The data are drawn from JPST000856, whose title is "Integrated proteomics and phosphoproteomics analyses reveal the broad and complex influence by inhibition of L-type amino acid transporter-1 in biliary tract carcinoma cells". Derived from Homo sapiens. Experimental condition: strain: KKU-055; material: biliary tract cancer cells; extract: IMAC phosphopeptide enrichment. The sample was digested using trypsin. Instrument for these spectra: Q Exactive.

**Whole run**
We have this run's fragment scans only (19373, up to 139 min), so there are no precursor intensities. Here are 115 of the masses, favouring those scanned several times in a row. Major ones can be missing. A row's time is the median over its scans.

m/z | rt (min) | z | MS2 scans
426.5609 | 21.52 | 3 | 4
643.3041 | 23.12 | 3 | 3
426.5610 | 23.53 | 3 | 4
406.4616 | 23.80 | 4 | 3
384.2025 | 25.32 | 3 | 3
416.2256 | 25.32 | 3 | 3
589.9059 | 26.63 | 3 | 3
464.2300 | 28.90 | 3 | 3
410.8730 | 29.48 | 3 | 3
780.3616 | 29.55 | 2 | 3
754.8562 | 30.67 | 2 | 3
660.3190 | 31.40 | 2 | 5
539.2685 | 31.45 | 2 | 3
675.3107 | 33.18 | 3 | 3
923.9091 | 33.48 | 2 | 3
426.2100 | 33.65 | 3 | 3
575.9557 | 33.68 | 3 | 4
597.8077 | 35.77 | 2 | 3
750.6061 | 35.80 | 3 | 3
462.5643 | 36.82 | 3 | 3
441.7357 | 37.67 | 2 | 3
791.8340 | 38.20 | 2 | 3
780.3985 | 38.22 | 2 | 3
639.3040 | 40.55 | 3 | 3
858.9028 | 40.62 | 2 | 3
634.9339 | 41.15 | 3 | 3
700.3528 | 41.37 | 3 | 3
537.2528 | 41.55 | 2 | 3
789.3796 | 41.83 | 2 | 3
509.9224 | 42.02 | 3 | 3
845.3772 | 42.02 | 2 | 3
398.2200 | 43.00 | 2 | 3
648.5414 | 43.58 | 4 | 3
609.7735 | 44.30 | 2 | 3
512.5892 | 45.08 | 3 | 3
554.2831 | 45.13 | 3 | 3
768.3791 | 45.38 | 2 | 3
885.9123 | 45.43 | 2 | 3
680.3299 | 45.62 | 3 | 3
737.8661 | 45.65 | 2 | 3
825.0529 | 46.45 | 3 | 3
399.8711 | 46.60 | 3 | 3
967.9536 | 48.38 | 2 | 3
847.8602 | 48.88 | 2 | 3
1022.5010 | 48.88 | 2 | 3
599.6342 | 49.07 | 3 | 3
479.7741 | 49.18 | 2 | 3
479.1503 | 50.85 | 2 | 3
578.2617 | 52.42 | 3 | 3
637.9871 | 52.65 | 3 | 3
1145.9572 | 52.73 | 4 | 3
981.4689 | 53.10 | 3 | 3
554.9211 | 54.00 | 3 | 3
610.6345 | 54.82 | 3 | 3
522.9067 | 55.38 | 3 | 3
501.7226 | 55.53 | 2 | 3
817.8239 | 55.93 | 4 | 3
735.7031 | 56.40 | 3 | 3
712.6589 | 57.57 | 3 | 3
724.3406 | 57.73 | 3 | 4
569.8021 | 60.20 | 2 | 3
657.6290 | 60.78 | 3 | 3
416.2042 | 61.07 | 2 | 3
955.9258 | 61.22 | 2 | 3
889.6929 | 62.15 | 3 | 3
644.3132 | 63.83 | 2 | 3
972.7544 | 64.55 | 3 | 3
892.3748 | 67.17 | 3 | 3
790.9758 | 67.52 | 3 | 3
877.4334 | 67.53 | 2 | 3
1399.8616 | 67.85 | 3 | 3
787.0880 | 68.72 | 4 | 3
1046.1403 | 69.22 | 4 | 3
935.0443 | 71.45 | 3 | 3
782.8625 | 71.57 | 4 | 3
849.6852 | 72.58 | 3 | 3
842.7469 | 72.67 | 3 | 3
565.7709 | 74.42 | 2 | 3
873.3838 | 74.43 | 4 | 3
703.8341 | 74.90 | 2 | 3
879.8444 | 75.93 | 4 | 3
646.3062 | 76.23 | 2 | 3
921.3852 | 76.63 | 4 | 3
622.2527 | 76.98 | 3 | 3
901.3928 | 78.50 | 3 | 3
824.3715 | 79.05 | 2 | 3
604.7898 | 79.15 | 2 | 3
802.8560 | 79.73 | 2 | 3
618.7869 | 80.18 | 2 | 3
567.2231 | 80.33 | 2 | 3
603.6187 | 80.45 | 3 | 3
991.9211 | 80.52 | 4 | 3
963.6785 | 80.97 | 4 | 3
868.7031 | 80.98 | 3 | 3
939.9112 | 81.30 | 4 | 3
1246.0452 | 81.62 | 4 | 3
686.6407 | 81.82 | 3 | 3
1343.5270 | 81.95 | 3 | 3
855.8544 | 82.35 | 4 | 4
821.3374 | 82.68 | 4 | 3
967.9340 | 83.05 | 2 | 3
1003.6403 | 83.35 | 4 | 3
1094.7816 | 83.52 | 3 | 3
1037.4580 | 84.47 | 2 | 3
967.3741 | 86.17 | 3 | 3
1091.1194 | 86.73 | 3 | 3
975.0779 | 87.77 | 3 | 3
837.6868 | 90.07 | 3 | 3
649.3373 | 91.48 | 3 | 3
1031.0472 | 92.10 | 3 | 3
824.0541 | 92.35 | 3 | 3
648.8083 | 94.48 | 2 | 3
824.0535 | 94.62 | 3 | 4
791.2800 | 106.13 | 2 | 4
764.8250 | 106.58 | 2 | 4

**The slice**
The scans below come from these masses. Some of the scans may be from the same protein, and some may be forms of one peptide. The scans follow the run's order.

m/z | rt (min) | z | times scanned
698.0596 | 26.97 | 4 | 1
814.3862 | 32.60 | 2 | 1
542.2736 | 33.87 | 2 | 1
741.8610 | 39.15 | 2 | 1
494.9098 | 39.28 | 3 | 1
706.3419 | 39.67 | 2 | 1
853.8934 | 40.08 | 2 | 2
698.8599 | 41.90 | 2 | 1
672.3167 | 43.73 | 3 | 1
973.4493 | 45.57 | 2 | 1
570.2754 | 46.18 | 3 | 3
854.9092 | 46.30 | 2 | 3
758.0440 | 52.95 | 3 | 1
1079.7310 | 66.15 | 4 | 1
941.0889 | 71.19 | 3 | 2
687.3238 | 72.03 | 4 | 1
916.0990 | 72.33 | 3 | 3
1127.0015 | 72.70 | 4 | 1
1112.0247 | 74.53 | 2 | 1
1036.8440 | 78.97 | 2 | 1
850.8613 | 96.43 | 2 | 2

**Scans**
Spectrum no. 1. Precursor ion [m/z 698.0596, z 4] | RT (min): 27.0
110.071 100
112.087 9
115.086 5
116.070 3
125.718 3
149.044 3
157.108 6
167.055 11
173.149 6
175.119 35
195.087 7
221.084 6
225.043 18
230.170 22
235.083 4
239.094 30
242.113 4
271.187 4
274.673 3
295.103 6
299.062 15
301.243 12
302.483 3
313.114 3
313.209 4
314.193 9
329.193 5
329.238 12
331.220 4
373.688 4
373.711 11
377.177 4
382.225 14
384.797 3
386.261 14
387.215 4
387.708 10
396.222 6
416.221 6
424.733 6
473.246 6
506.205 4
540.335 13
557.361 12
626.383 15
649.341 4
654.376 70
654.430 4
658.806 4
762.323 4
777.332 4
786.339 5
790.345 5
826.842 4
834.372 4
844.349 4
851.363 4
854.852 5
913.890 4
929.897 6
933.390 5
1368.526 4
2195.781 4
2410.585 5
Identified fragments: {"immonium H": 110.071, "immonium R-NH3": 112.087, "y(1)-H2O": 157.108, "y(1)": 175.119, "internal HG": 195.087, "tag ion": 230.170, "a(1)": 301.243, "y(2)-H2O": 313.209, "y(2)-NH3": 314.193, "b(1)": 329.238, "y(2)": 331.220, "b(2)": 386.261, "b(6)-H2O(2+)": 387.215, "b(6)-NH3(2+)": 387.708, "b(6)(2+)": 396.222, "b(7)-NH3(2+)": 416.221, "b(7)(2+)": 424.733, "b(4)": 540.335, "a(5)": 626.383, "b(5)": 654.376}
What it could be:
1. [+229.1629]-VGPGNHGTEGSGGERHSDT[+79.9663]DSDRR [0.25]
2. [+229.1629]-VGPGNHGTEGSGGERHS[+79.9663]DTDSDRR [0.25]
3. [+229.1629]-VGPGNHGTEGSGGERHSDTDS[+79.9663]DRR [0.20]
4. [+229.1629]-VGPGNHGTEGS[+79.9663]GGERHSDTDSDRR [0.05]
5. something unlisted [0.25]
The site of the modification is ambiguous.
From: Translocation protein SEC62 (SEC62, Q99442)

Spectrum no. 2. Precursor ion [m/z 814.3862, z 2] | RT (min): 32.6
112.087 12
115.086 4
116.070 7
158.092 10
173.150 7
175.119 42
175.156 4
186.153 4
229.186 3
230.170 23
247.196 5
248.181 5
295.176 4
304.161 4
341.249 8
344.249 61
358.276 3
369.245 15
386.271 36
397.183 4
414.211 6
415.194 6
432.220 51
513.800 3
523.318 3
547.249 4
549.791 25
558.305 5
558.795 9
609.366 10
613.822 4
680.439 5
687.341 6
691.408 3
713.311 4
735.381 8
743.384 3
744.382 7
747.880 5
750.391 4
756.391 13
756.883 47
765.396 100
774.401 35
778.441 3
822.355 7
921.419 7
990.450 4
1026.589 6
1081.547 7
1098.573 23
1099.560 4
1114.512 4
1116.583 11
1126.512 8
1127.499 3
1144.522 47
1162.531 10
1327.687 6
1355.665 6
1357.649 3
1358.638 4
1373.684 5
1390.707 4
Identified fragments: {"immonium R-NH3": 112.087, "y(1)-NH3": 158.092, "y(1)": 175.119, "tag ion": 230.170, "y(2)": 304.161, "a(1)": 358.276, "b(1)": 386.271, "y(3)-H2O": 414.211, "y(3)-NH3": 415.194, "y(3)": 432.220, "b(3)-NH3": 523.318, "y(4)": 547.249, "b(9)-H3PO4(2+)": 549.791, "b(4)-H3PO4": 609.366, "b(10)-H3PO4(2+)": 613.822, "precursor-H3PO4(2+)": 765.396, "y(7)": 822.355, "y(8)": 921.419, "y(9)-H3PO4": 990.450, "b(9)-H3PO4": 1098.573, "y(11)-H3PO4": 1144.522, "b(11)-H3PO4": 1355.665}
What it could be:
1. [+229.1629]-RPGS[+79.9663]VSSTDQER [0.98]
From: Probable E3 ubiquitin-protein ligase IRF2BPL (IRF2BPL, Q9H1B7)

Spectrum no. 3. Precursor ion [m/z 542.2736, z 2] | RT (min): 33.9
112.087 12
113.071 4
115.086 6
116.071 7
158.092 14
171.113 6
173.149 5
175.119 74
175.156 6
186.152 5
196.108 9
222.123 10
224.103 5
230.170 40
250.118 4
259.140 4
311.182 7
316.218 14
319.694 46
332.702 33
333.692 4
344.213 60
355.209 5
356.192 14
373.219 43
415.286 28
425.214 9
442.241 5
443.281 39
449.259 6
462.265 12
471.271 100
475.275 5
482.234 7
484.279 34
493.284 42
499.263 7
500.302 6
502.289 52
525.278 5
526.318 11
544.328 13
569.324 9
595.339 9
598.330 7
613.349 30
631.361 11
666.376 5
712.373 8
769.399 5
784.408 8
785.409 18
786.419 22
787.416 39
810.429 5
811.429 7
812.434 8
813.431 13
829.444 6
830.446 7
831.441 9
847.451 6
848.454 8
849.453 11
Identified fragments: {"immonium R-NH3": 112.087, "y(1)-NH3": 158.092, "y(1)": 175.119, "tag ion": 230.170, "y(2)-NH3": 259.140, "a(1)": 316.218, "b(1)": 344.213, "y(3)-H2O": 355.209, "y(3)-NH3": 356.192, "y(3)": 373.219, "a(2)": 415.286, "y(4)-H3PO4": 442.241, "b(2)": 443.281, "precursor-H3PO4(2+)": 493.284, "b(3)-H2O": 526.318, "b(3)": 544.328, "b(4)-H3PO4": 613.349}
What it could be:
1. [+229.1629]-NVTS[+79.9663]PTR [0.99]
From: BTB/POZ domain-containing protein 10 (BTBD10, Q9BSF8)

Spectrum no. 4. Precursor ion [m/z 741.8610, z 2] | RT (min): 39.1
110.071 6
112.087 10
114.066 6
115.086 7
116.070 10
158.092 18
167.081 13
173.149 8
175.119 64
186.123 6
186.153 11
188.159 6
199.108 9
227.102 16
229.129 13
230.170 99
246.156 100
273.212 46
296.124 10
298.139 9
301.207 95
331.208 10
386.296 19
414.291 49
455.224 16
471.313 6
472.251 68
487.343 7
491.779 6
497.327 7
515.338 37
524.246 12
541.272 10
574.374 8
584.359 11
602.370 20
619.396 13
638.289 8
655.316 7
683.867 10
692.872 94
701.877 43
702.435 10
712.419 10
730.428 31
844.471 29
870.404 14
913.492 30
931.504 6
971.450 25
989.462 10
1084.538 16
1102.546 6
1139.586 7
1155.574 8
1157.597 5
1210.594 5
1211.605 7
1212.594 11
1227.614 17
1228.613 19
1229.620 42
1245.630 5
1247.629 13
Identified fragments: {"immonium R-NH3": 112.087, "y(1)-NH3": 158.092, "y(1)": 175.119, "internal PE-CO": 199.108, "internal PE": 227.102, "y(2)-NH3": 229.129, "tag ion": 230.170, "y(2)": 246.156, "a(1)": 273.212, "internal PEA": 298.139, "b(1)": 301.207, "a(2)": 386.296, "b(2)": 414.291, "y(4)-NH3": 455.224, "y(4)": 472.251, "a(3)": 487.343, "b(3)-H2O": 497.327, "b(3)": 515.338, "y(5)-H3PO4": 541.272, "a(4)": 574.374, "b(4)-H2O": 584.359, "b(4)": 602.370, "y(6)-H3PO4": 655.316, "precursor-H3PO4(2+)": 692.872, "a(5)": 702.435, "b(5)-H2O": 712.419, "b(5)": 730.428, "b(6)": 844.471, "y(8)-H3PO4": 870.404, "b(7)-H3PO4": 913.492, "y(9)-H3PO4": 971.450, "y(10)-H3PO4": 1084.538, "b(9)-H3PO4": 1139.586}
What it could be:
1. [+229.1629]-AITSQNS[+79.9663]PEAR [0.99]
From: Transcription elongation factor A protein 1 (TCEA1, P23193)

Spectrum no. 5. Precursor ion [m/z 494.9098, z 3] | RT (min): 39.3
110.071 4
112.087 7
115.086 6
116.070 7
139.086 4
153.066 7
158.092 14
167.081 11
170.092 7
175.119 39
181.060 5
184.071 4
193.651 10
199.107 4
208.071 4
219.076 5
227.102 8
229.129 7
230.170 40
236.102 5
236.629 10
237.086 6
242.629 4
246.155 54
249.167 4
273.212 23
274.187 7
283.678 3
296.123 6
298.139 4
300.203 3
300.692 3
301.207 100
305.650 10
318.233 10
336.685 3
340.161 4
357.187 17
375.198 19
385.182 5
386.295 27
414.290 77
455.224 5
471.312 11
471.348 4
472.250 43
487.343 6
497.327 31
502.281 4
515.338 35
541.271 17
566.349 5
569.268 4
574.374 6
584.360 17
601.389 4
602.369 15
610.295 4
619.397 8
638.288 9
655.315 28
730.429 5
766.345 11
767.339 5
Same neutral mass as scan 4, at another charge and at about the same time. Shared peaks include that scan's b(1), b(2), b(3), b(4), b(5), y(1), y(2) and y(4).
Identified fragments: {"immonium R-NH3": 112.087, "y(1)-NH3": 158.092, "y(1)": 175.119, "internal PE-CO": 199.107, "internal PE": 227.102, "y(2)-NH3": 229.129, "tag ion": 230.170, "y(4)(2+)": 236.629, "y(2)": 246.155, "a(1)": 273.212, "internal PEA": 298.139, "b(1)": 301.207, "y(3)-H2O": 357.187, "y(3)": 375.198, "a(2)": 386.295, "b(2)": 414.290, "y(4)-NH3": 455.224, "y(4)": 472.250, "a(3)": 487.343, "b(3)-H2O": 497.327, "b(3)": 515.338, "y(5)-H3PO4": 541.271, "a(4)": 574.374, "b(4)-H2O": 584.360, "b(4)": 602.369, "y(6)-H3PO4": 655.315, "b(5)": 730.429}
What it could be:
1. [+229.1629]-AITSQNS[+79.9663]PEAR [0.99]
From: Transcription elongation factor A protein 1 (TCEA1, P23193)

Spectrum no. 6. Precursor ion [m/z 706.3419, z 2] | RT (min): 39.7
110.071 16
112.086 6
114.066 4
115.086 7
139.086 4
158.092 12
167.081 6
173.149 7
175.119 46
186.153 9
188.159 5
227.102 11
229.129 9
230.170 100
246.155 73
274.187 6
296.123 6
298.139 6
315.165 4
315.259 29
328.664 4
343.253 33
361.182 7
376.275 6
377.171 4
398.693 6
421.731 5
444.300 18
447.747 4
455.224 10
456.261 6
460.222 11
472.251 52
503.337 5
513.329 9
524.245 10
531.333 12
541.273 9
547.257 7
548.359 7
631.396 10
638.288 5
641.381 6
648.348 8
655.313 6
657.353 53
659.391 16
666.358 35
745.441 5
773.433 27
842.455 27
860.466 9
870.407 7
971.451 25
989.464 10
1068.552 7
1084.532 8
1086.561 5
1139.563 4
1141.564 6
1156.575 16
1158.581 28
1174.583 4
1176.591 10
Against scan 4, the neutral mass is about 71.04 Da lighter. The peaks in common include that scan's y(1), y(2) and y(4). Moved by the same mass: that scan's b(2) to 343.253 (b(1) here), b(3) to 444.300 (b(2) here), b(4) to 531.333 (b(3) here), b(5) to 659.391 (b(4) here), b(6) to 773.433 (b(5) here).
Identified fragments: {"immonium R-NH3": 112.086, "y(1)-NH3": 158.092, "y(1)": 175.119, "internal PE": 227.102, "y(2)-NH3": 229.129, "tag ion": 230.170, "y(2)": 246.155, "internal PEA": 298.139, "a(1)": 315.259, "b(1)": 343.253, "b(2)": 444.300, "y(4)-NH3": 455.224, "y(4)": 472.251, "a(3)": 503.337, "b(3)": 531.333, "y(5)-H3PO4": 541.273, "a(4)": 631.396, "b(4)-H2O": 641.381, "y(6)-H3PO4": 655.313, "precursor-H3PO4(2+)": 657.353, "b(4)": 659.391, "a(5)": 745.441, "b(5)": 773.433, "b(6)-H3PO4": 842.455, "y(8)-H3PO4": 870.407, "y(9)-H3PO4": 971.451, "b(8)-H3PO4": 1068.552}
What it could be:
1. [+229.1629]-ITSQNS[+79.9663]PEAR [0.99]
From: Transcription elongation factor A protein 1 (TCEA1, P23193)

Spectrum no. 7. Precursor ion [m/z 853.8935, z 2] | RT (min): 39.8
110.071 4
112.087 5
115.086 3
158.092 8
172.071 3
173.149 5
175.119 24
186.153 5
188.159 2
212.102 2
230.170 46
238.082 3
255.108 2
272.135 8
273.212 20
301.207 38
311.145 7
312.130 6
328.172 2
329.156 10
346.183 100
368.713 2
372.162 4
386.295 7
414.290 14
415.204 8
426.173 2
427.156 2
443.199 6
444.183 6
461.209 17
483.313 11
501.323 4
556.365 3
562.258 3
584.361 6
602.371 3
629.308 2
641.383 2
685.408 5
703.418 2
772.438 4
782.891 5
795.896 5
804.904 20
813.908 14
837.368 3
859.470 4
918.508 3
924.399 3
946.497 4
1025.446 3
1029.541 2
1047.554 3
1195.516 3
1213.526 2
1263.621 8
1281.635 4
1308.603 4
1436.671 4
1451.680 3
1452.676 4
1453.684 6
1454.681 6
Identified fragments: {"immonium R-NH3": 112.087, "y(1)-NH3": 158.092, "internal GN": 172.071, "y(1)": 175.119, "tag ion": 230.170, "y(2)-NH3": 272.135, "a(1)": 273.212, "b(1)": 301.207, "y(3)-H2O": 328.172, "y(3)-NH3": 329.156, "y(3)": 346.183, "a(2)": 386.295, "b(2)": 414.290, "y(4)-H2O": 443.199, "y(4)-NH3": 444.183, "y(4)": 461.209, "b(3)-H2O": 483.313, "b(3)": 501.323, "y(5)": 562.258, "b(4)-H2O": 584.361, "b(4)": 602.371, "b(5)-H2O": 685.408, "b(5)": 703.418, "b(6)-H2O": 772.438, "precursor-H3PO4(2+)": 804.904, "b(7)-H2O": 859.470, "b(8)-H2O": 946.497, "b(9)-H3PO4": 1047.554, "y(12)-H3PO4": 1195.516, "b(11)-H3PO4": 1263.621, "y(13)-H3PO4": 1308.603}
What it could be:
1. [+229.1629]-ALSTTSSST[+79.9663]TN[+0.9840]GNR [0.90]
From: Cerebral cavernous malformations 2 protein (CCM2, Q9BSQ5)

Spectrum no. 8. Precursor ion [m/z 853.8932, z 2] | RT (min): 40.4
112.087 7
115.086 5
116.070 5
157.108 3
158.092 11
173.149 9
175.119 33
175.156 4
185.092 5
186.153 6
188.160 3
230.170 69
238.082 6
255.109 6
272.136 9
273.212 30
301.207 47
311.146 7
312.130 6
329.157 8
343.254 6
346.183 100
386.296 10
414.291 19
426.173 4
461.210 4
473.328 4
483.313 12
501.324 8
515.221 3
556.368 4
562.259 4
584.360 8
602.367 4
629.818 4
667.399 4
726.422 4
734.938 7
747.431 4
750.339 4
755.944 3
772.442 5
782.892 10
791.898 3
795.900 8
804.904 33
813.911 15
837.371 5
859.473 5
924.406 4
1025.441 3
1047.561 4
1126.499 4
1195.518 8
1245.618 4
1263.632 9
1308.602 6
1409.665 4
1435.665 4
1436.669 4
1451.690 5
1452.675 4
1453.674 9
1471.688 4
The same precursor as scan 7. A modification may sit on another residue here, which would move the fragments between the two sites. Recurring here: scan 7's b(1), b(2), b(3), b(4), y(1), y(3), y(4) and y(5).
Identified fragments: {"immonium R-NH3": 112.087, "y(1)-H2O": 157.108, "y(1)-NH3": 158.092, "y(1)": 175.119, "tag ion": 230.170, "y(2)-NH3": 272.136, "a(1)": 273.212, "b(1)": 301.207, "y(3)-NH3": 329.157, "y(3)": 346.183, "a(2)": 386.296, "b(2)": 414.291, "y(4)": 461.210, "a(3)": 473.328, "b(3)-H2O": 483.313, "b(3)": 501.324, "y(5)": 562.259, "b(4)-H2O": 584.360, "b(4)": 602.367, "y(7)": 750.339, "b(6)-H3PO4": 772.442, "precursor-H3PO4(2+)": 804.904, "y(8)": 837.371, "b(7)-H3PO4": 859.473, "b(9)-H3PO4": 1047.561, "y(12)-H3PO4": 1195.518, "b(11)-H3PO4": 1263.632, "y(13)-H3PO4": 1308.602}
What it could be:
1. [+229.1629]-ALSTTS[+79.9663]SSTTN[+0.9840]GNR [0.90]
From: Cerebral cavernous malformations 2 protein (CCM2, Q9BSQ5)

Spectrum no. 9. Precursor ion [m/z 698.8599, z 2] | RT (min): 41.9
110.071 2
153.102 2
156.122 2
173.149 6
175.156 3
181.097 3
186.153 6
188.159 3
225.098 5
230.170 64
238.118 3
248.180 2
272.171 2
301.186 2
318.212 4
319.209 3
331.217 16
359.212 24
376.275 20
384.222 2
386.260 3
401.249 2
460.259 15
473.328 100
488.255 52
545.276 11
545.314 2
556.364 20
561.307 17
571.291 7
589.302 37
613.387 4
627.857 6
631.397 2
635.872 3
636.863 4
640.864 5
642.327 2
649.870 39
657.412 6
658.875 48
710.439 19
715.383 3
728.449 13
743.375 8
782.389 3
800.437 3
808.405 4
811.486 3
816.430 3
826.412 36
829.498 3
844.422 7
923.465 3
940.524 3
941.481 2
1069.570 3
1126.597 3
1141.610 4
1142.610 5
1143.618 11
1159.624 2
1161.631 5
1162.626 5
Identified fragments: {"tag ion": 230.170, "a(1)": 331.217, "b(1)": 359.212, "y(1)": 376.275, "a(2)": 460.259, "y(2)": 473.328, "b(2)": 488.255, "y(3)-H3PO4": 556.364, "a(3)": 561.307, "b(3)-H2O": 571.291, "b(3)": 589.302, "y(4)-H3PO4": 613.387, "precursor-H3PO4(2+)": 649.870, "y(5)-H3PO4": 710.439, "a(5)": 715.383, "b(5)": 743.375, "y(6)-H3PO4": 811.486, "b(6)-H3PO4": 826.412, "b(7)-H3PO4": 923.465, "y(7)-H3PO4": 940.524}
What it could be:
1. [+229.1629]-EETPGT[+79.9663]PK[+229.1629] [0.99]
From: Translocation protein SEC62 (SEC62, Q99442)

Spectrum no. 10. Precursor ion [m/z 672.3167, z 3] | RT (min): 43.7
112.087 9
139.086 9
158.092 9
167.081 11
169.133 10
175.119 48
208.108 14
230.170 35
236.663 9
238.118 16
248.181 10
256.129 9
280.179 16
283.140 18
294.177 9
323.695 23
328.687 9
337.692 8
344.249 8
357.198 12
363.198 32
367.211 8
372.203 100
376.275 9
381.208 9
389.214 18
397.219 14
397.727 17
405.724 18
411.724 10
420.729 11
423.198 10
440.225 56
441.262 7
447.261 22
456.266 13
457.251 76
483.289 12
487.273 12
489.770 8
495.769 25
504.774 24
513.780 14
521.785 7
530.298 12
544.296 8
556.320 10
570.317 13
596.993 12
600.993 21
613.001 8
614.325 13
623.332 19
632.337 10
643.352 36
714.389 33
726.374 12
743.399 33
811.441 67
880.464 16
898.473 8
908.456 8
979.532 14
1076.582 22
Identified fragments: {"immonium R-NH3": 112.087, "y(1)-NH3": 158.092, "y(1)": 175.119, "tag ion": 230.170, "internal PAS-H2O": 238.118, "internal PAS": 256.129, "internal PGQ": 283.140, "b(3)(2+)": 294.177, "b(4)-H2O(2+)": 328.687, "b(4)(2+)": 337.692, "b(5)-H3PO4(2+)": 372.203, "y(8)-H2O(2+)": 397.219, "b(6)-H3PO4(2+)": 420.729, "y(4)-NH3": 440.225, "y(4)": 457.251, "b(2)-NH3": 483.289, "y(5)": 556.320, "b(3)-NH3": 570.317, "y(6)": 643.352, "y(7)": 714.389, "b(5)-H3PO4": 743.399, "y(8)": 811.441, "y(9)-H3PO4": 880.464, "y(10)-H3PO4": 979.532, "y(11)-H3PO4": 1076.582}
What it could be:
1. [+229.1629]-RNSSS[+79.9663]PVS[+79.9663]PASVPGQR [0.80]
2. [+229.1629]-RNSS[+79.9663]SPVS[+79.9663]PASVPGQR [0.20]
The site of the modification is ambiguous.
From: Probable E3 ubiquitin-protein ligase IRF2BPL (IRF2BPL, Q9H1B7)

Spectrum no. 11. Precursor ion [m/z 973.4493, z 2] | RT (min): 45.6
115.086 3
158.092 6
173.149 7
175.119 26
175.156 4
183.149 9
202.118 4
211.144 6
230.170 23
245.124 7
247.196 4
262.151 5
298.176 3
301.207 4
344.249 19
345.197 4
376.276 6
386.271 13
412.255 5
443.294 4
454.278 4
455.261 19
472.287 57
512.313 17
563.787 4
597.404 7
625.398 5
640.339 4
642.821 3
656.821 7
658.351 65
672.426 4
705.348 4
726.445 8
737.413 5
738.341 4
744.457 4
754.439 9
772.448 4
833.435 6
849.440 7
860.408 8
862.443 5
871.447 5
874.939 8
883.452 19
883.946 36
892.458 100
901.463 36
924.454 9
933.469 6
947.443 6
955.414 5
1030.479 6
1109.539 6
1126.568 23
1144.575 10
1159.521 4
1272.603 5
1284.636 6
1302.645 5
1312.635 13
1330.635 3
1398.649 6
Identified fragments: {"y(1)-NH3": 158.092, "y(1)": 175.119, "internal PL-CO": 183.149, "internal PL": 211.144, "tag ion": 230.170, "y(2)-NH3": 245.124, "y(2)": 262.151, "internal PLS": 298.176, "b(1)": 386.271, "b(2)": 443.294, "y(4)-H2O": 454.278, "y(4)-NH3": 455.261, "y(4)": 472.287, "b(3)-H3PO4": 512.313, "b(4)-H3PO4": 625.398, "y(6)-H2O": 640.339, "y(6)": 658.351, "b(5)-H3PO4": 754.439, "y(8)": 860.408, "precursor-H3PO4(2+)": 924.454, "y(9)": 947.443, "y(10)-CH4SO": 1030.479, "y(11)-CH4SO": 1159.521, "y(12)-CH4SO": 1272.603}
What it could be:
1. [+229.1629]-RGS[+79.9663]LEM[+15.9949]SSDGEPLSR [0.95]
From: Zinc finger protein AEBP2 (AEBP2, Q6ZN18)

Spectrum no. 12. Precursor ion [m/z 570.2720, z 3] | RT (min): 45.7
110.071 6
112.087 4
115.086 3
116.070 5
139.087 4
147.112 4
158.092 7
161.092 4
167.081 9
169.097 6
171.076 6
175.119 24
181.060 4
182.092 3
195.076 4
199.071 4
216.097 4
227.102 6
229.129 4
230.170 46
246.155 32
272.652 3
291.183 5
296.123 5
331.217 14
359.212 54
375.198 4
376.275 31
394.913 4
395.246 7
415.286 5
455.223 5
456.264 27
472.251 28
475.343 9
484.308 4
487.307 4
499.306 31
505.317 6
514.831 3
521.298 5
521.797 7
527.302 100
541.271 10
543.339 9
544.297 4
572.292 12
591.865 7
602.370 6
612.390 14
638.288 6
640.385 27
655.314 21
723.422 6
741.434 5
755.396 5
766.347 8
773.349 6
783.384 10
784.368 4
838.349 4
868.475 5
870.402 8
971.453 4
Against scan 5, the neutral mass is about 226.09 Da heavier. Shared peaks include scan 5's y(1), y(2), y(3) and y(4). Shifted by that mass: that scan's b(1) to 527.302 (b(3) here), b(2) to 640.385 (b(4) here), b(3) to 741.434 (b(5) here).
Identified fragments: {"immonium R-NH3": 112.087, "y(1)-NH3": 158.092, "internal PA": 169.097, "y(1)": 175.119, "internal SQ": 216.097, "internal PE": 227.102, "y(2)-NH3": 229.129, "tag ion": 230.170, "y(2)": 246.155, "a(1)": 331.217, "b(1)": 359.212, "y(3)": 375.198, "y(4)-NH3": 455.223, "b(2)": 456.264, "y(4)": 472.251, "a(3)": 499.306, "b(3)": 527.302, "y(5)-H3PO4": 541.271, "a(4)": 612.390, "b(4)": 640.385, "y(6)-H3PO4": 655.314, "b(5)-H2O": 723.422, "b(5)": 741.434, "y(8)-H3PO4": 870.402, "y(9)-H3PO4": 971.453}
What it could be:
1. [+229.1629]-EPAITSQNS[+79.9663]PEAR [0.90]
From: Transcription elongation factor A protein 1 (TCEA1, P23193)

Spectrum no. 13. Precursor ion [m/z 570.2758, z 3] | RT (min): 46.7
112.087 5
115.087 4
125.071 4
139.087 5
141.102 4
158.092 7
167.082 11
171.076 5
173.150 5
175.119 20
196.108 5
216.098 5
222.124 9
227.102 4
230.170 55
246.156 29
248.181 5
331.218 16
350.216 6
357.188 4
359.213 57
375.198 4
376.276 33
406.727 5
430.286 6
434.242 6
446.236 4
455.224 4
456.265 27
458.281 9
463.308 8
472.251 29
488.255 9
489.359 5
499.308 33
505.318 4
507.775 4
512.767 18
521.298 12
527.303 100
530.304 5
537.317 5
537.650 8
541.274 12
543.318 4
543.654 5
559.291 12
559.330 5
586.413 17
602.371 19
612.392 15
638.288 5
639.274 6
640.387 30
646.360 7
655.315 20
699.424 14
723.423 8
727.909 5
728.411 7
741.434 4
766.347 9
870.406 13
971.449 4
Same precursor as scan 12. Recurring here: that scan's b(2), b(3), b(4), b(5), y(1), y(2), y(3) and y(4).
Identified fragments: {"immonium R-NH3": 112.087, "y(1)-NH3": 158.092, "y(1)": 175.119, "internal SQ": 216.098, "internal PE": 227.102, "tag ion": 230.170, "y(2)": 246.156, "a(1)": 331.218, "y(3)-H2O": 357.188, "b(1)": 359.213, "y(3)": 375.198, "y(4)-NH3": 455.224, "b(2)": 456.265, "y(4)": 472.251, "a(3)": 499.308, "b(3)": 527.303, "y(5)-H3PO4": 541.274, "a(4)": 612.392, "b(4)": 640.387, "y(6)-H3PO4": 655.315, "b(5)-H2O": 723.423, "b(5)": 741.434, "y(8)-H3PO4": 870.406, "y(9)-H3PO4": 971.449}
What it could be:
1. [+229.1629]-EPAITSQNS[+79.9663]PEAR [0.98]
From: Transcription elongation factor A protein 1 (TCEA1, P23193)

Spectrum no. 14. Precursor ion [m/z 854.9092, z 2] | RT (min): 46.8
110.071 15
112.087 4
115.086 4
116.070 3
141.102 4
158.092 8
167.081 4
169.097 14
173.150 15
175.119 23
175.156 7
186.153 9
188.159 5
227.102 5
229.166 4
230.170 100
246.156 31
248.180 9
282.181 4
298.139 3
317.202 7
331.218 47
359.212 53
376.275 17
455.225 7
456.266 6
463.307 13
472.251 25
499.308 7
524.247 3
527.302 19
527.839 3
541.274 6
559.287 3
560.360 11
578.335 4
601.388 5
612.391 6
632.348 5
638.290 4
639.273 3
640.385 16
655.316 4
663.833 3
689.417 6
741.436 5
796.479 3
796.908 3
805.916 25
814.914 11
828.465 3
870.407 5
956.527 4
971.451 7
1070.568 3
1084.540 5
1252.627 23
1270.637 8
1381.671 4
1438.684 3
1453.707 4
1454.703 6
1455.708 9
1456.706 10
The same neutral mass as scan 13, at another charge and at about the same time. Shared peaks include that scan's b(1), b(2), b(3), b(4), b(5), y(1), y(2) and y(4).
Identified fragments: {"immonium R-NH3": 112.087, "internal PA-CO": 141.102, "y(1)-NH3": 158.092, "internal PA": 169.097, "y(1)": 175.119, "internal PE": 227.102, "tag ion": 230.170, "y(2)": 246.156, "internal PAI": 282.181, "internal PEA": 298.139, "a(1)": 331.218, "b(1)": 359.212, "y(4)-NH3": 455.225, "b(2)": 456.266, "y(4)": 472.251, "a(3)": 499.308, "b(3)": 527.302, "y(5)-H3PO4": 541.274, "a(4)": 612.391, "b(4)": 640.385, "y(6)-H3PO4": 655.316, "b(5)": 741.436, "precursor-H3PO4(2+)": 805.916, "b(6)": 828.465, "y(8)-H3PO4": 870.407, "b(7)": 956.527, "y(9)-H3PO4": 971.451, "b(8)": 1070.568, "y(10)-H3PO4": 1084.540, "y(12)-H3PO4": 1252.627}
What it could be:
1. [+229.1629]-EPAITSQNS[+79.9663]PEAR [0.99]
From: Transcription elongation factor A protein 1 (TCEA1, P23193)

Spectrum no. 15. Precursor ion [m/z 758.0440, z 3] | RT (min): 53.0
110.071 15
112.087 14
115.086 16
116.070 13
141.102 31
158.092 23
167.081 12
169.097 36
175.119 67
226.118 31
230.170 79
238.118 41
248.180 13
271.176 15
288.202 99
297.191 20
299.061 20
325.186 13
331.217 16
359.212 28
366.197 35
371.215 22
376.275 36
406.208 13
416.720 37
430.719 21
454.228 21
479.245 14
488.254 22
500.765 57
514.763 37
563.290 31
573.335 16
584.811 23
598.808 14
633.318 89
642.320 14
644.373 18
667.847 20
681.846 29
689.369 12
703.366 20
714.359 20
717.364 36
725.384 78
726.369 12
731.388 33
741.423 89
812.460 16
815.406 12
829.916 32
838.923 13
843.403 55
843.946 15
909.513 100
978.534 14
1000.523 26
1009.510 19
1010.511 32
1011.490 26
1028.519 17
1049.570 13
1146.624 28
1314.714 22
Identified fragments: {"immonium R-NH3": 112.087, "internal PA-CO": 141.102, "y(1)-NH3": 158.092, "internal PA": 169.097, "y(1)": 175.119, "internal PAG": 226.118, "tag ion": 230.170, "y(2)-NH3": 271.176, "y(2)": 288.202, "internal PAGV": 325.186, "a(1)": 331.217, "b(1)": 359.212, "b(4)(2+)": 366.197, "y(7)(2+)": 371.215, "b(5)(2+)": 430.719, "internal PAGVE": 454.228, "b(6)(2+)": 479.245, "b(2)": 488.254, "b(7)(2+)": 514.763, "b(8)(2+)": 563.290, "y(5)": 573.335, "b(9)(2+)": 598.808, "b(10)-H3PO4(2+)": 633.318, "y(6)": 644.373, "b(11)-H3PO4(2+)": 681.846, "b(4)-NH3": 714.359, "b(12)-H3PO4(2+)": 717.364, "precursor-H3PO4(3+)": 725.384, "b(4)": 731.388, "y(7)": 741.423, "y(8)": 812.460, "b(15)-H3PO4(2+)": 829.916, "b(5)-NH3": 843.403, "y(17)-H3PO4(2+)": 843.946, "y(9)": 909.513, "y(10)-H3PO4": 978.534, "b(18)-H3PO4(2+)": 1000.523, "b(7)-H2O": 1010.511, "b(7)-NH3": 1011.490, "b(7)": 1028.519, "y(11)-H3PO4": 1049.570, "y(12)-H3PO4": 1146.624, "y(14)-H3PO4": 1314.714}
What it could be:
1. [+229.1629]-EESREPAPAS[+79.9663]PAPAGVEIR [0.99]
From: Isoform LCRMP-4 of Dihydropyrimidinase-related protein 3 (DPYSL3, Q14195-2)

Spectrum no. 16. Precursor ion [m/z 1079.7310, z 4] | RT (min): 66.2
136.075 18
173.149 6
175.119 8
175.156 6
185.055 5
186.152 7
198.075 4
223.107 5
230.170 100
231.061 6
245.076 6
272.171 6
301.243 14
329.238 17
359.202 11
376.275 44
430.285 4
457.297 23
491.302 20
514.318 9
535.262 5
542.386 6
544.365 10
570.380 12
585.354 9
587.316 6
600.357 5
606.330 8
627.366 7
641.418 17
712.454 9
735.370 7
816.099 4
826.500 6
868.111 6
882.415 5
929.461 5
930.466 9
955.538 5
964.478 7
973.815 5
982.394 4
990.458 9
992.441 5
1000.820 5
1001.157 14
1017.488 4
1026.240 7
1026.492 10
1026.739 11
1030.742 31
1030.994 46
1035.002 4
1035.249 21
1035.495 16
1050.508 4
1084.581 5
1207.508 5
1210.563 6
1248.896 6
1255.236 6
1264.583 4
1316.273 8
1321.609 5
Identified fragments: {"tag ion": 230.170, "a(1)": 301.243, "b(1)": 329.238, "y(1)": 376.275, "b(2)": 457.297, "y(2)": 491.302, "a(3)": 542.386, "b(3)": 570.380, "y(3)": 606.330, "b(4)": 641.418, "b(5)": 712.454, "y(4)": 735.370, "b(6)": 826.500, "b(18)(3+)": 868.111, "b(7)": 955.538, "y(7)-H3PO4": 990.458, "b(8)": 1084.581}
What it could be:
1. [+229.1629]-VQIAANEETQEREEQMK[+229.1629]EGEET[+79.9663]EGS[+79.9663]EEDDK[+229.1629] selected as M+1 [0.50]
2. [+229.1629]-VQIAANEET[+79.9663]QEREEQMK[+229.1629]EGEETEGS[+79.9663]EEDDK[+229.1629] selected as M+1 [0.35]
3. [+229.1629]-VQIAANEET[+79.9663]QEREEQMK[+229.1629]EGEET[+79.9663]EGSEEDDK[+229.1629] selected as M+1 [0.05]
The site of the modification is ambiguous.
From: Nuclear autoantigenic sperm protein (NASP, P49321)

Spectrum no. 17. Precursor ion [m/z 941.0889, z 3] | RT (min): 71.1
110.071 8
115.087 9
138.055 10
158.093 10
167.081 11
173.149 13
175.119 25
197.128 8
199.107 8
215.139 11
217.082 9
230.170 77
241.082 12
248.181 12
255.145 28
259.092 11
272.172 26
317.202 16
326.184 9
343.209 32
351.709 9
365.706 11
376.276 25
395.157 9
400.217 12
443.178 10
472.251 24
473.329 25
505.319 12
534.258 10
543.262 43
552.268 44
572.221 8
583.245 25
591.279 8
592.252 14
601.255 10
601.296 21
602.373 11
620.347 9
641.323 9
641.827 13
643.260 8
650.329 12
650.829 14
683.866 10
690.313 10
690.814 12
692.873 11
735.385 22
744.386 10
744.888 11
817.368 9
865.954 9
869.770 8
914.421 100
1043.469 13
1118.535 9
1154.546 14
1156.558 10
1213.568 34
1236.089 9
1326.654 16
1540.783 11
Identified fragments: {"y(1)-NH3": 158.093, "y(1)": 175.119, "internal SE": 217.082, "tag ion": 230.170, "internal EE-H2O": 241.082, "y(2)-NH3": 255.145, "internal EE": 259.092, "y(2)": 272.172, "b(1)": 317.202, "y(3)-NH3": 326.184, "y(3)": 343.209, "b(5)-H3PO4(2+)": 365.706, "internal EPSE": 443.178, "y(4)": 472.251, "b(10)-H3PO4(2+)": 552.268, "internal PSEEE": 572.221, "b(10)-H2O(2+)": 592.252, "b(10)(2+)": 601.255, "y(5)": 601.296, "internal PSEEEA": 643.260, "y(7)": 817.368, "y(8)": 914.421, "y(9)": 1043.469, "y(10)": 1156.558, "y(11)": 1213.568, "y(12)": 1326.654}
What it could be:
1. [+229.1629]-SS[+79.9663]STRSGGGDLT[+79.9663]LGLEPSEEEAPR [0.20]
2. [+229.1629]-SSS[+79.9663]TRSGGGDLT[+79.9663]LGLEPSEEEAPR [0.20]
3. [+229.1629]-SS[+79.9663]STRS[+79.9663]GGGDLTLGLEPSEEEAPR [0.15]
4. [+229.1629]-SSST[+79.9663]RSGGGDLT[+79.9663]LGLEPSEEEAPR [0.15]
5. something unlisted [0.30]
The site of the modification is ambiguous.
From: Receptor tyrosine-protein kinase erbB-2 (ERBB2, P04626), if the peptide is right

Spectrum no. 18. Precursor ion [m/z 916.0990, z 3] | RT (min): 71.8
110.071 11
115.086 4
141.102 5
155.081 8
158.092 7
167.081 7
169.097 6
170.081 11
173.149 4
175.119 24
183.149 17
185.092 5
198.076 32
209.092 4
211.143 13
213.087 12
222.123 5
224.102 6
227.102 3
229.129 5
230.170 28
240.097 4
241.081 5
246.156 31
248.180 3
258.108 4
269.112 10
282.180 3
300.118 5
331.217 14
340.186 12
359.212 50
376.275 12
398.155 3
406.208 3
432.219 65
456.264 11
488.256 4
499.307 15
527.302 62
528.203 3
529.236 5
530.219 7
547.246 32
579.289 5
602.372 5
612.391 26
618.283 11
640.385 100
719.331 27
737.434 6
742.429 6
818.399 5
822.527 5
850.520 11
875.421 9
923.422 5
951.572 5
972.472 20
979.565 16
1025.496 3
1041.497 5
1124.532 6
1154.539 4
Identified fragments: {"internal PA-CO": 141.102, "internal PG": 155.081, "y(1)-NH3": 158.092, "internal SP-H2O": 167.081, "internal PA": 169.097, "y(1)": 175.119, "internal LP-CO": 183.149, "internal SP": 185.092, "internal EP-H2O": 209.092, "internal LP": 211.143, "internal PD": 213.087, "internal EP": 227.102, "y(2)-NH3": 229.129, "tag ion": 230.170, "internal GEA-H2O": 240.097, "y(2)": 246.156, "internal GEA": 258.108, "internal PAL": 282.180, "internal PDS": 300.118, "a(1)": 331.217, "internal PLE": 340.186, "b(1)": 359.212, "y(4)": 432.219, "b(2)": 456.264, "a(3)": 499.307, "b(3)": 527.302, "internal PDSGGN": 528.203, "y(5)-H2O": 529.236, "y(5)-NH3": 530.219, "y(5)": 547.246, "a(4)": 612.391, "y(6)": 618.283, "b(4)": 640.385, "b(5)": 737.434, "a(6)": 822.527, "b(6)": 850.520, "a(7)": 951.572, "b(7)": 979.565, "y(11)-H3PO4": 1041.497}
What it could be:
1. [+229.1629]-EPALPLEPDSGGNTSPGVT[+79.9663]AN[+0.9840]GEAR [0.90]
From: Rho guanine nucleotide exchange factor 2 (ARHGEF2, Q92974)

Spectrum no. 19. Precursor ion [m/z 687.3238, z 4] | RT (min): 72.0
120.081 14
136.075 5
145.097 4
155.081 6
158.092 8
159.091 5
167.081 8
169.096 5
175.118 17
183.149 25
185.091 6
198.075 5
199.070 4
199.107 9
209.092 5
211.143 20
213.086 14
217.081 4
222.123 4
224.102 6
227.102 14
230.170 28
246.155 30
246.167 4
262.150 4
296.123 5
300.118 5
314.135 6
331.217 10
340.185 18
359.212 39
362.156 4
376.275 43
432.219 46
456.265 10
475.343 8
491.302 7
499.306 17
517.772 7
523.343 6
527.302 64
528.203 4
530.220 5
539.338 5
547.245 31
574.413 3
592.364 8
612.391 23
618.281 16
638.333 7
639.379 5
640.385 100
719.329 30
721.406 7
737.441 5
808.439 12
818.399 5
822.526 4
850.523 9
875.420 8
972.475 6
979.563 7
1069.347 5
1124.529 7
The same neutral mass as scan 18, at another charge and at about the same time. Shared peaks include scan 18's b(5), b(6), b(7), y(1), y(2), y(4), y(5) and y(6).
Identified fragments: {"internal PG": 155.081, "y(1)-NH3": 158.092, "internal SP-H2O": 167.081, "internal PA": 169.096, "y(1)": 175.118, "internal LP-CO": 183.149, "internal SP": 185.091, "internal EP-CO": 199.107, "internal EP-H2O": 209.092, "internal LP": 211.143, "internal PD": 213.086, "internal EP": 227.102, "tag ion": 230.170, "y(2)": 246.155, "internal PDS": 300.118, "a(1)": 331.217, "internal PLE": 340.185, "b(1)": 359.212, "y(4)": 432.219, "b(2)": 456.265, "a(3)": 499.306, "b(3)": 527.302, "internal PDSGGN": 528.203, "y(5)-NH3": 530.220, "y(5)": 547.245, "a(4)": 612.391, "y(6)": 618.281, "b(4)": 640.385, "b(5)": 737.441, "a(6)": 822.526, "b(6)": 850.523, "b(7)": 979.563}
What it could be:
1. [+229.1629]-EPALPLEPDSGGNTSPGVT[+79.9663]AN[+0.9840]GEAR [0.90]
From: Rho guanine nucleotide exchange factor 2 (ARHGEF2, Q92974)

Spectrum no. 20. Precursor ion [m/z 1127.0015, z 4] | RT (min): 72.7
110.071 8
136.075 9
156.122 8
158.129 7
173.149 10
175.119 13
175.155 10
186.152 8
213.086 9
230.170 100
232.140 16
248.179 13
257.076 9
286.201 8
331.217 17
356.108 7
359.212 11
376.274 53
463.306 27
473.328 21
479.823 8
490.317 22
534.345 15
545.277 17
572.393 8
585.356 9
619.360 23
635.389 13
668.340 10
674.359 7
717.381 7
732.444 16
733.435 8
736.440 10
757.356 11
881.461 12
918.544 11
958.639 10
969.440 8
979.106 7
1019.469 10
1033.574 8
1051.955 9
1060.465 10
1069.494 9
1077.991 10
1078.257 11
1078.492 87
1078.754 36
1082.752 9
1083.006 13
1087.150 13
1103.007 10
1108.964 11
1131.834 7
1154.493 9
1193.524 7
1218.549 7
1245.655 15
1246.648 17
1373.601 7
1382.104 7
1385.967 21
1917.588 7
Identified fragments: {"tag ion": 230.170, "a(1)": 331.217, "b(1)": 359.212, "y(1)": 376.274, "y(2)": 490.317, "b(3)": 545.277, "y(3)": 619.360, "y(4)": 732.444, "b(5)-H3PO4": 757.356, "y(6)": 918.544, "y(7)": 1033.574, "b(15)(2+)": 1108.964, "y(9)": 1245.655, "y(9)+i": 1246.648}
What it could be:
1. [+229.1629]-EGEET[+79.9663]EGSEEDDK[+229.1629]ENDK[+229.1629]T[+79.9663]EEMPN[+0.9840]DSVLENK[+229.1629] selected as M+1 [0.70]
2. [+229.1629]-EGEET[+79.9663]EGS[+79.9663]EEDDK[+229.1629]ENDK[+229.1629]TEEMPNDSVLENK[+229.1629] selected as M+2 [0.05]
3. [+229.1629]-EGEET[+79.9663]EGSEEDDK[+229.1629]EN[+0.9840]DK[+229.1629]T[+79.9663]EEMPNDSVLENK[+229.1629] selected as M+1 [0.05]
4. something unlisted [0.20]
From: Nuclear autoantigenic sperm protein (NASP, P49321)

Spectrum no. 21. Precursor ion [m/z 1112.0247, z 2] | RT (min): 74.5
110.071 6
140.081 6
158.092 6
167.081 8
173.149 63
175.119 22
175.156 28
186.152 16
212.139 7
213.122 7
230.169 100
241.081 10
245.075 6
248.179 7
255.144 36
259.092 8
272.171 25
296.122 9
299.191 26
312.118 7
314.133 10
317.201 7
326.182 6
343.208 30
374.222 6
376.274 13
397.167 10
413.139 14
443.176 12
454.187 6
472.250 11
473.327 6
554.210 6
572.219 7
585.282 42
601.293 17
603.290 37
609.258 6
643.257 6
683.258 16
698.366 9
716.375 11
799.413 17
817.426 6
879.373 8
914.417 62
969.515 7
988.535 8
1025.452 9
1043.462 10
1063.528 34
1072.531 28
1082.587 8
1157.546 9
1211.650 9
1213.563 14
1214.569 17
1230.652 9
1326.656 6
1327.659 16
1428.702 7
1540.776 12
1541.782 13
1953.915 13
Identified fragments: {"y(1)-NH3": 158.092, "y(1)": 175.119, "tag ion": 230.169, "y(2)-NH3": 255.144, "y(2)": 272.171, "internal EPS-H2O": 296.122, "internal EPS": 314.133, "y(3)-NH3": 326.182, "y(3)": 343.208, "b(1)": 397.167, "internal EPSE": 443.176, "b(2)": 454.187, "y(4)": 472.250, "internal PSEEE": 572.219, "b(5)-H3PO4": 585.282, "y(5)": 601.293, "internal PSEEEA": 643.257, "b(5)": 683.258, "b(6)-H3PO4": 698.366, "b(7)-H3PO4": 799.413, "b(7)-H2O": 879.373, "y(8)": 914.417, "b(9)-H3PO4": 969.515, "y(9)-H2O": 1025.452, "y(9)": 1043.462, "b(11)-H3PO4": 1211.650, "y(11)": 1213.563, "y(11)+i": 1214.569, "y(12)": 1326.656, "y(14)": 1540.776, "y(14)+i": 1541.782}
What it could be:
1. [+229.1629]-S[+79.9663]GGGDLTLGLEPSEEEAPR [0.98]
From: Receptor tyrosine-protein kinase erbB-2 (ERBB2, P04626)

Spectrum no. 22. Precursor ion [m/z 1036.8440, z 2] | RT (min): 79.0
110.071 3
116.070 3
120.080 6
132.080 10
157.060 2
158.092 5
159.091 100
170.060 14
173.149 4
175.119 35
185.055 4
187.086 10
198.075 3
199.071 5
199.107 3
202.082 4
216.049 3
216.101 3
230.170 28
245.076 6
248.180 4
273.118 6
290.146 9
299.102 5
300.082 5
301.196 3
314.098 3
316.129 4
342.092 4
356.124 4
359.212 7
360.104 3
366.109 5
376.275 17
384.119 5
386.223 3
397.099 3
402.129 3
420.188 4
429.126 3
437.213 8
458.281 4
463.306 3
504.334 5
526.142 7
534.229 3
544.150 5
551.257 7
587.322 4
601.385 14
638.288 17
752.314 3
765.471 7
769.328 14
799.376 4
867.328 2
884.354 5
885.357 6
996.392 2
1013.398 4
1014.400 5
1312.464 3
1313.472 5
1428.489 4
Identified fragments: no ion series assigned
What it could be: unknown

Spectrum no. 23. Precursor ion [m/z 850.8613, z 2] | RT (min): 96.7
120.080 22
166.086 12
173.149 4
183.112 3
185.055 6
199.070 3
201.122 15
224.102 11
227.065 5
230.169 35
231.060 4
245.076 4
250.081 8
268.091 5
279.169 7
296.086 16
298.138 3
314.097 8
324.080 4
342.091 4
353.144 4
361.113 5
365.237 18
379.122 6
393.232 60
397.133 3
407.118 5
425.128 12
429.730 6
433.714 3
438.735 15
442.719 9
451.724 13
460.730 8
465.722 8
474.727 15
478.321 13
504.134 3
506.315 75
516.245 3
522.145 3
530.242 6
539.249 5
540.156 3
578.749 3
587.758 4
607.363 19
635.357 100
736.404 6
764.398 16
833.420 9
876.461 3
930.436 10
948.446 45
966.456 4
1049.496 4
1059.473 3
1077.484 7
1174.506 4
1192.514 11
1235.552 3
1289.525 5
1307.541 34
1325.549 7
Identified fragments: no ion series assigned
What it could be: not identified

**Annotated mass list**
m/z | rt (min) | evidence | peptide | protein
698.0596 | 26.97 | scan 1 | [+229.1629]-VGPGNHGTEGSGGERHSDT[+79.9663]DSDRR (site uncertain) | SEC62
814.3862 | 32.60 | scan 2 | [+229.1629]-RPGS[+79.9663]VSSTDQER | IRF2BPL
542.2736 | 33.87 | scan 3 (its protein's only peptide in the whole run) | [+229.1629]-NVTS[+79.9663]PTR | BTBD10 (rests on one peptide)
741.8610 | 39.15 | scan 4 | [+229.1629]-AITSQNS[+79.9663]PEAR | TCEA1
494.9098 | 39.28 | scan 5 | [+229.1629]-AITSQNS[+79.9663]PEAR | TCEA1
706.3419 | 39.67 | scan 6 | [+229.1629]-ITSQNS[+79.9663]PEAR | TCEA1
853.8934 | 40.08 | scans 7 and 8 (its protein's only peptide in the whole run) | [+229.1629]-ALSTTSSST[+79.9663]TN[+0.9840]GNR | CCM2 (rests on one peptide)
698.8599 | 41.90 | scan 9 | [+229.1629]-EETPGT[+79.9663]PK[+229.1629] | SEC62
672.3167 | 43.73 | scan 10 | [+229.1629]-RNSSS[+79.9663]PVS[+79.9663]PASVPGQR (site uncertain) | IRF2BPL
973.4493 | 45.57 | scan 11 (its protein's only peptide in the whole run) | [+229.1629]-RGS[+79.9663]LEM[+15.9949]SSDGEPLSR | AEBP2 (rests on one peptide)
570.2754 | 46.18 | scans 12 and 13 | [+229.1629]-EPAITSQNS[+79.9663]PEAR | TCEA1
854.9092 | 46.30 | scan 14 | [+229.1629]-EPAITSQNS[+79.9663]PEAR | TCEA1
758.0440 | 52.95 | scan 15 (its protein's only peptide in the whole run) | [+229.1629]-EESREPAPAS[+79.9663]PAPAGVEIR | DPYSL3 (rests on one peptide)
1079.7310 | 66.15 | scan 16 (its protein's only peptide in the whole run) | [+229.1629]-VQIAANEETQEREEQMK[+229.1629]EGEET[+79.9663]EGS[+79.9663]EEDDK[+229.1629] selected as M+1 (site uncertain) | NASP (rests on one peptide)
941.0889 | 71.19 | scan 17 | [+229.1629]-SS[+79.9663]STRSGGGDLT[+79.9663]LGLEPSEEEAPR (only a guess) | ERBB2, if the peptide is right
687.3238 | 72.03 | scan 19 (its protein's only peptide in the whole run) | [+229.1629]-EPALPLEPDSGGNTSPGVT[+79.9663]AN[+0.9840]GEAR | ARHGEF2 (rests on one peptide)
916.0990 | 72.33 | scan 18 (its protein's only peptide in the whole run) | [+229.1629]-EPALPLEPDSGGNTSPGVT[+79.9663]AN[+0.9840]GEAR | ARHGEF2 (rests on one peptide)
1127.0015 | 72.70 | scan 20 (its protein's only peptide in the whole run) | [+229.1629]-EGEET[+79.9663]EGSEEDDK[+229.1629]ENDK[+229.1629]T[+79.9663]EEMPN[+0.9840]DSVLENK[+229.1629] selected as M+1 (modification uncertain) | NASP (rests on one peptide)
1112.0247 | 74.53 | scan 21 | [+229.1629]-S[+79.9663]GGGDLTLGLEPSEEEAPR | ERBB2
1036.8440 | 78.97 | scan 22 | unassigned | -
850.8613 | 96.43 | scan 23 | unassigned | -

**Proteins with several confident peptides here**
- Scans 1 and 9: 2 peptides of Translocation protein SEC62 (SEC62, Q99442). These scans cover residues 153-160 and 325-348 of its 399 residues.
- Scans 2 and 10: 2 peptides of Probable E3 ubiquitin-protein ligase IRF2BPL (IRF2BPL, Q9H1B7). These scans cover residues 331-342 and 655-670 of its 796 residues.
- Scans 4, 5, 6, 12, 13 and 14: 3 peptides of Transcription elongation factor A protein 1 (TCEA1, P23193). These scans cover residues 92-104 of its 301 residues.
- Scans 16 and 20: 2 peptides of Nuclear autoantigenic sperm protein (NASP, P49321). These scans cover residues 456-502 of its 788 residues.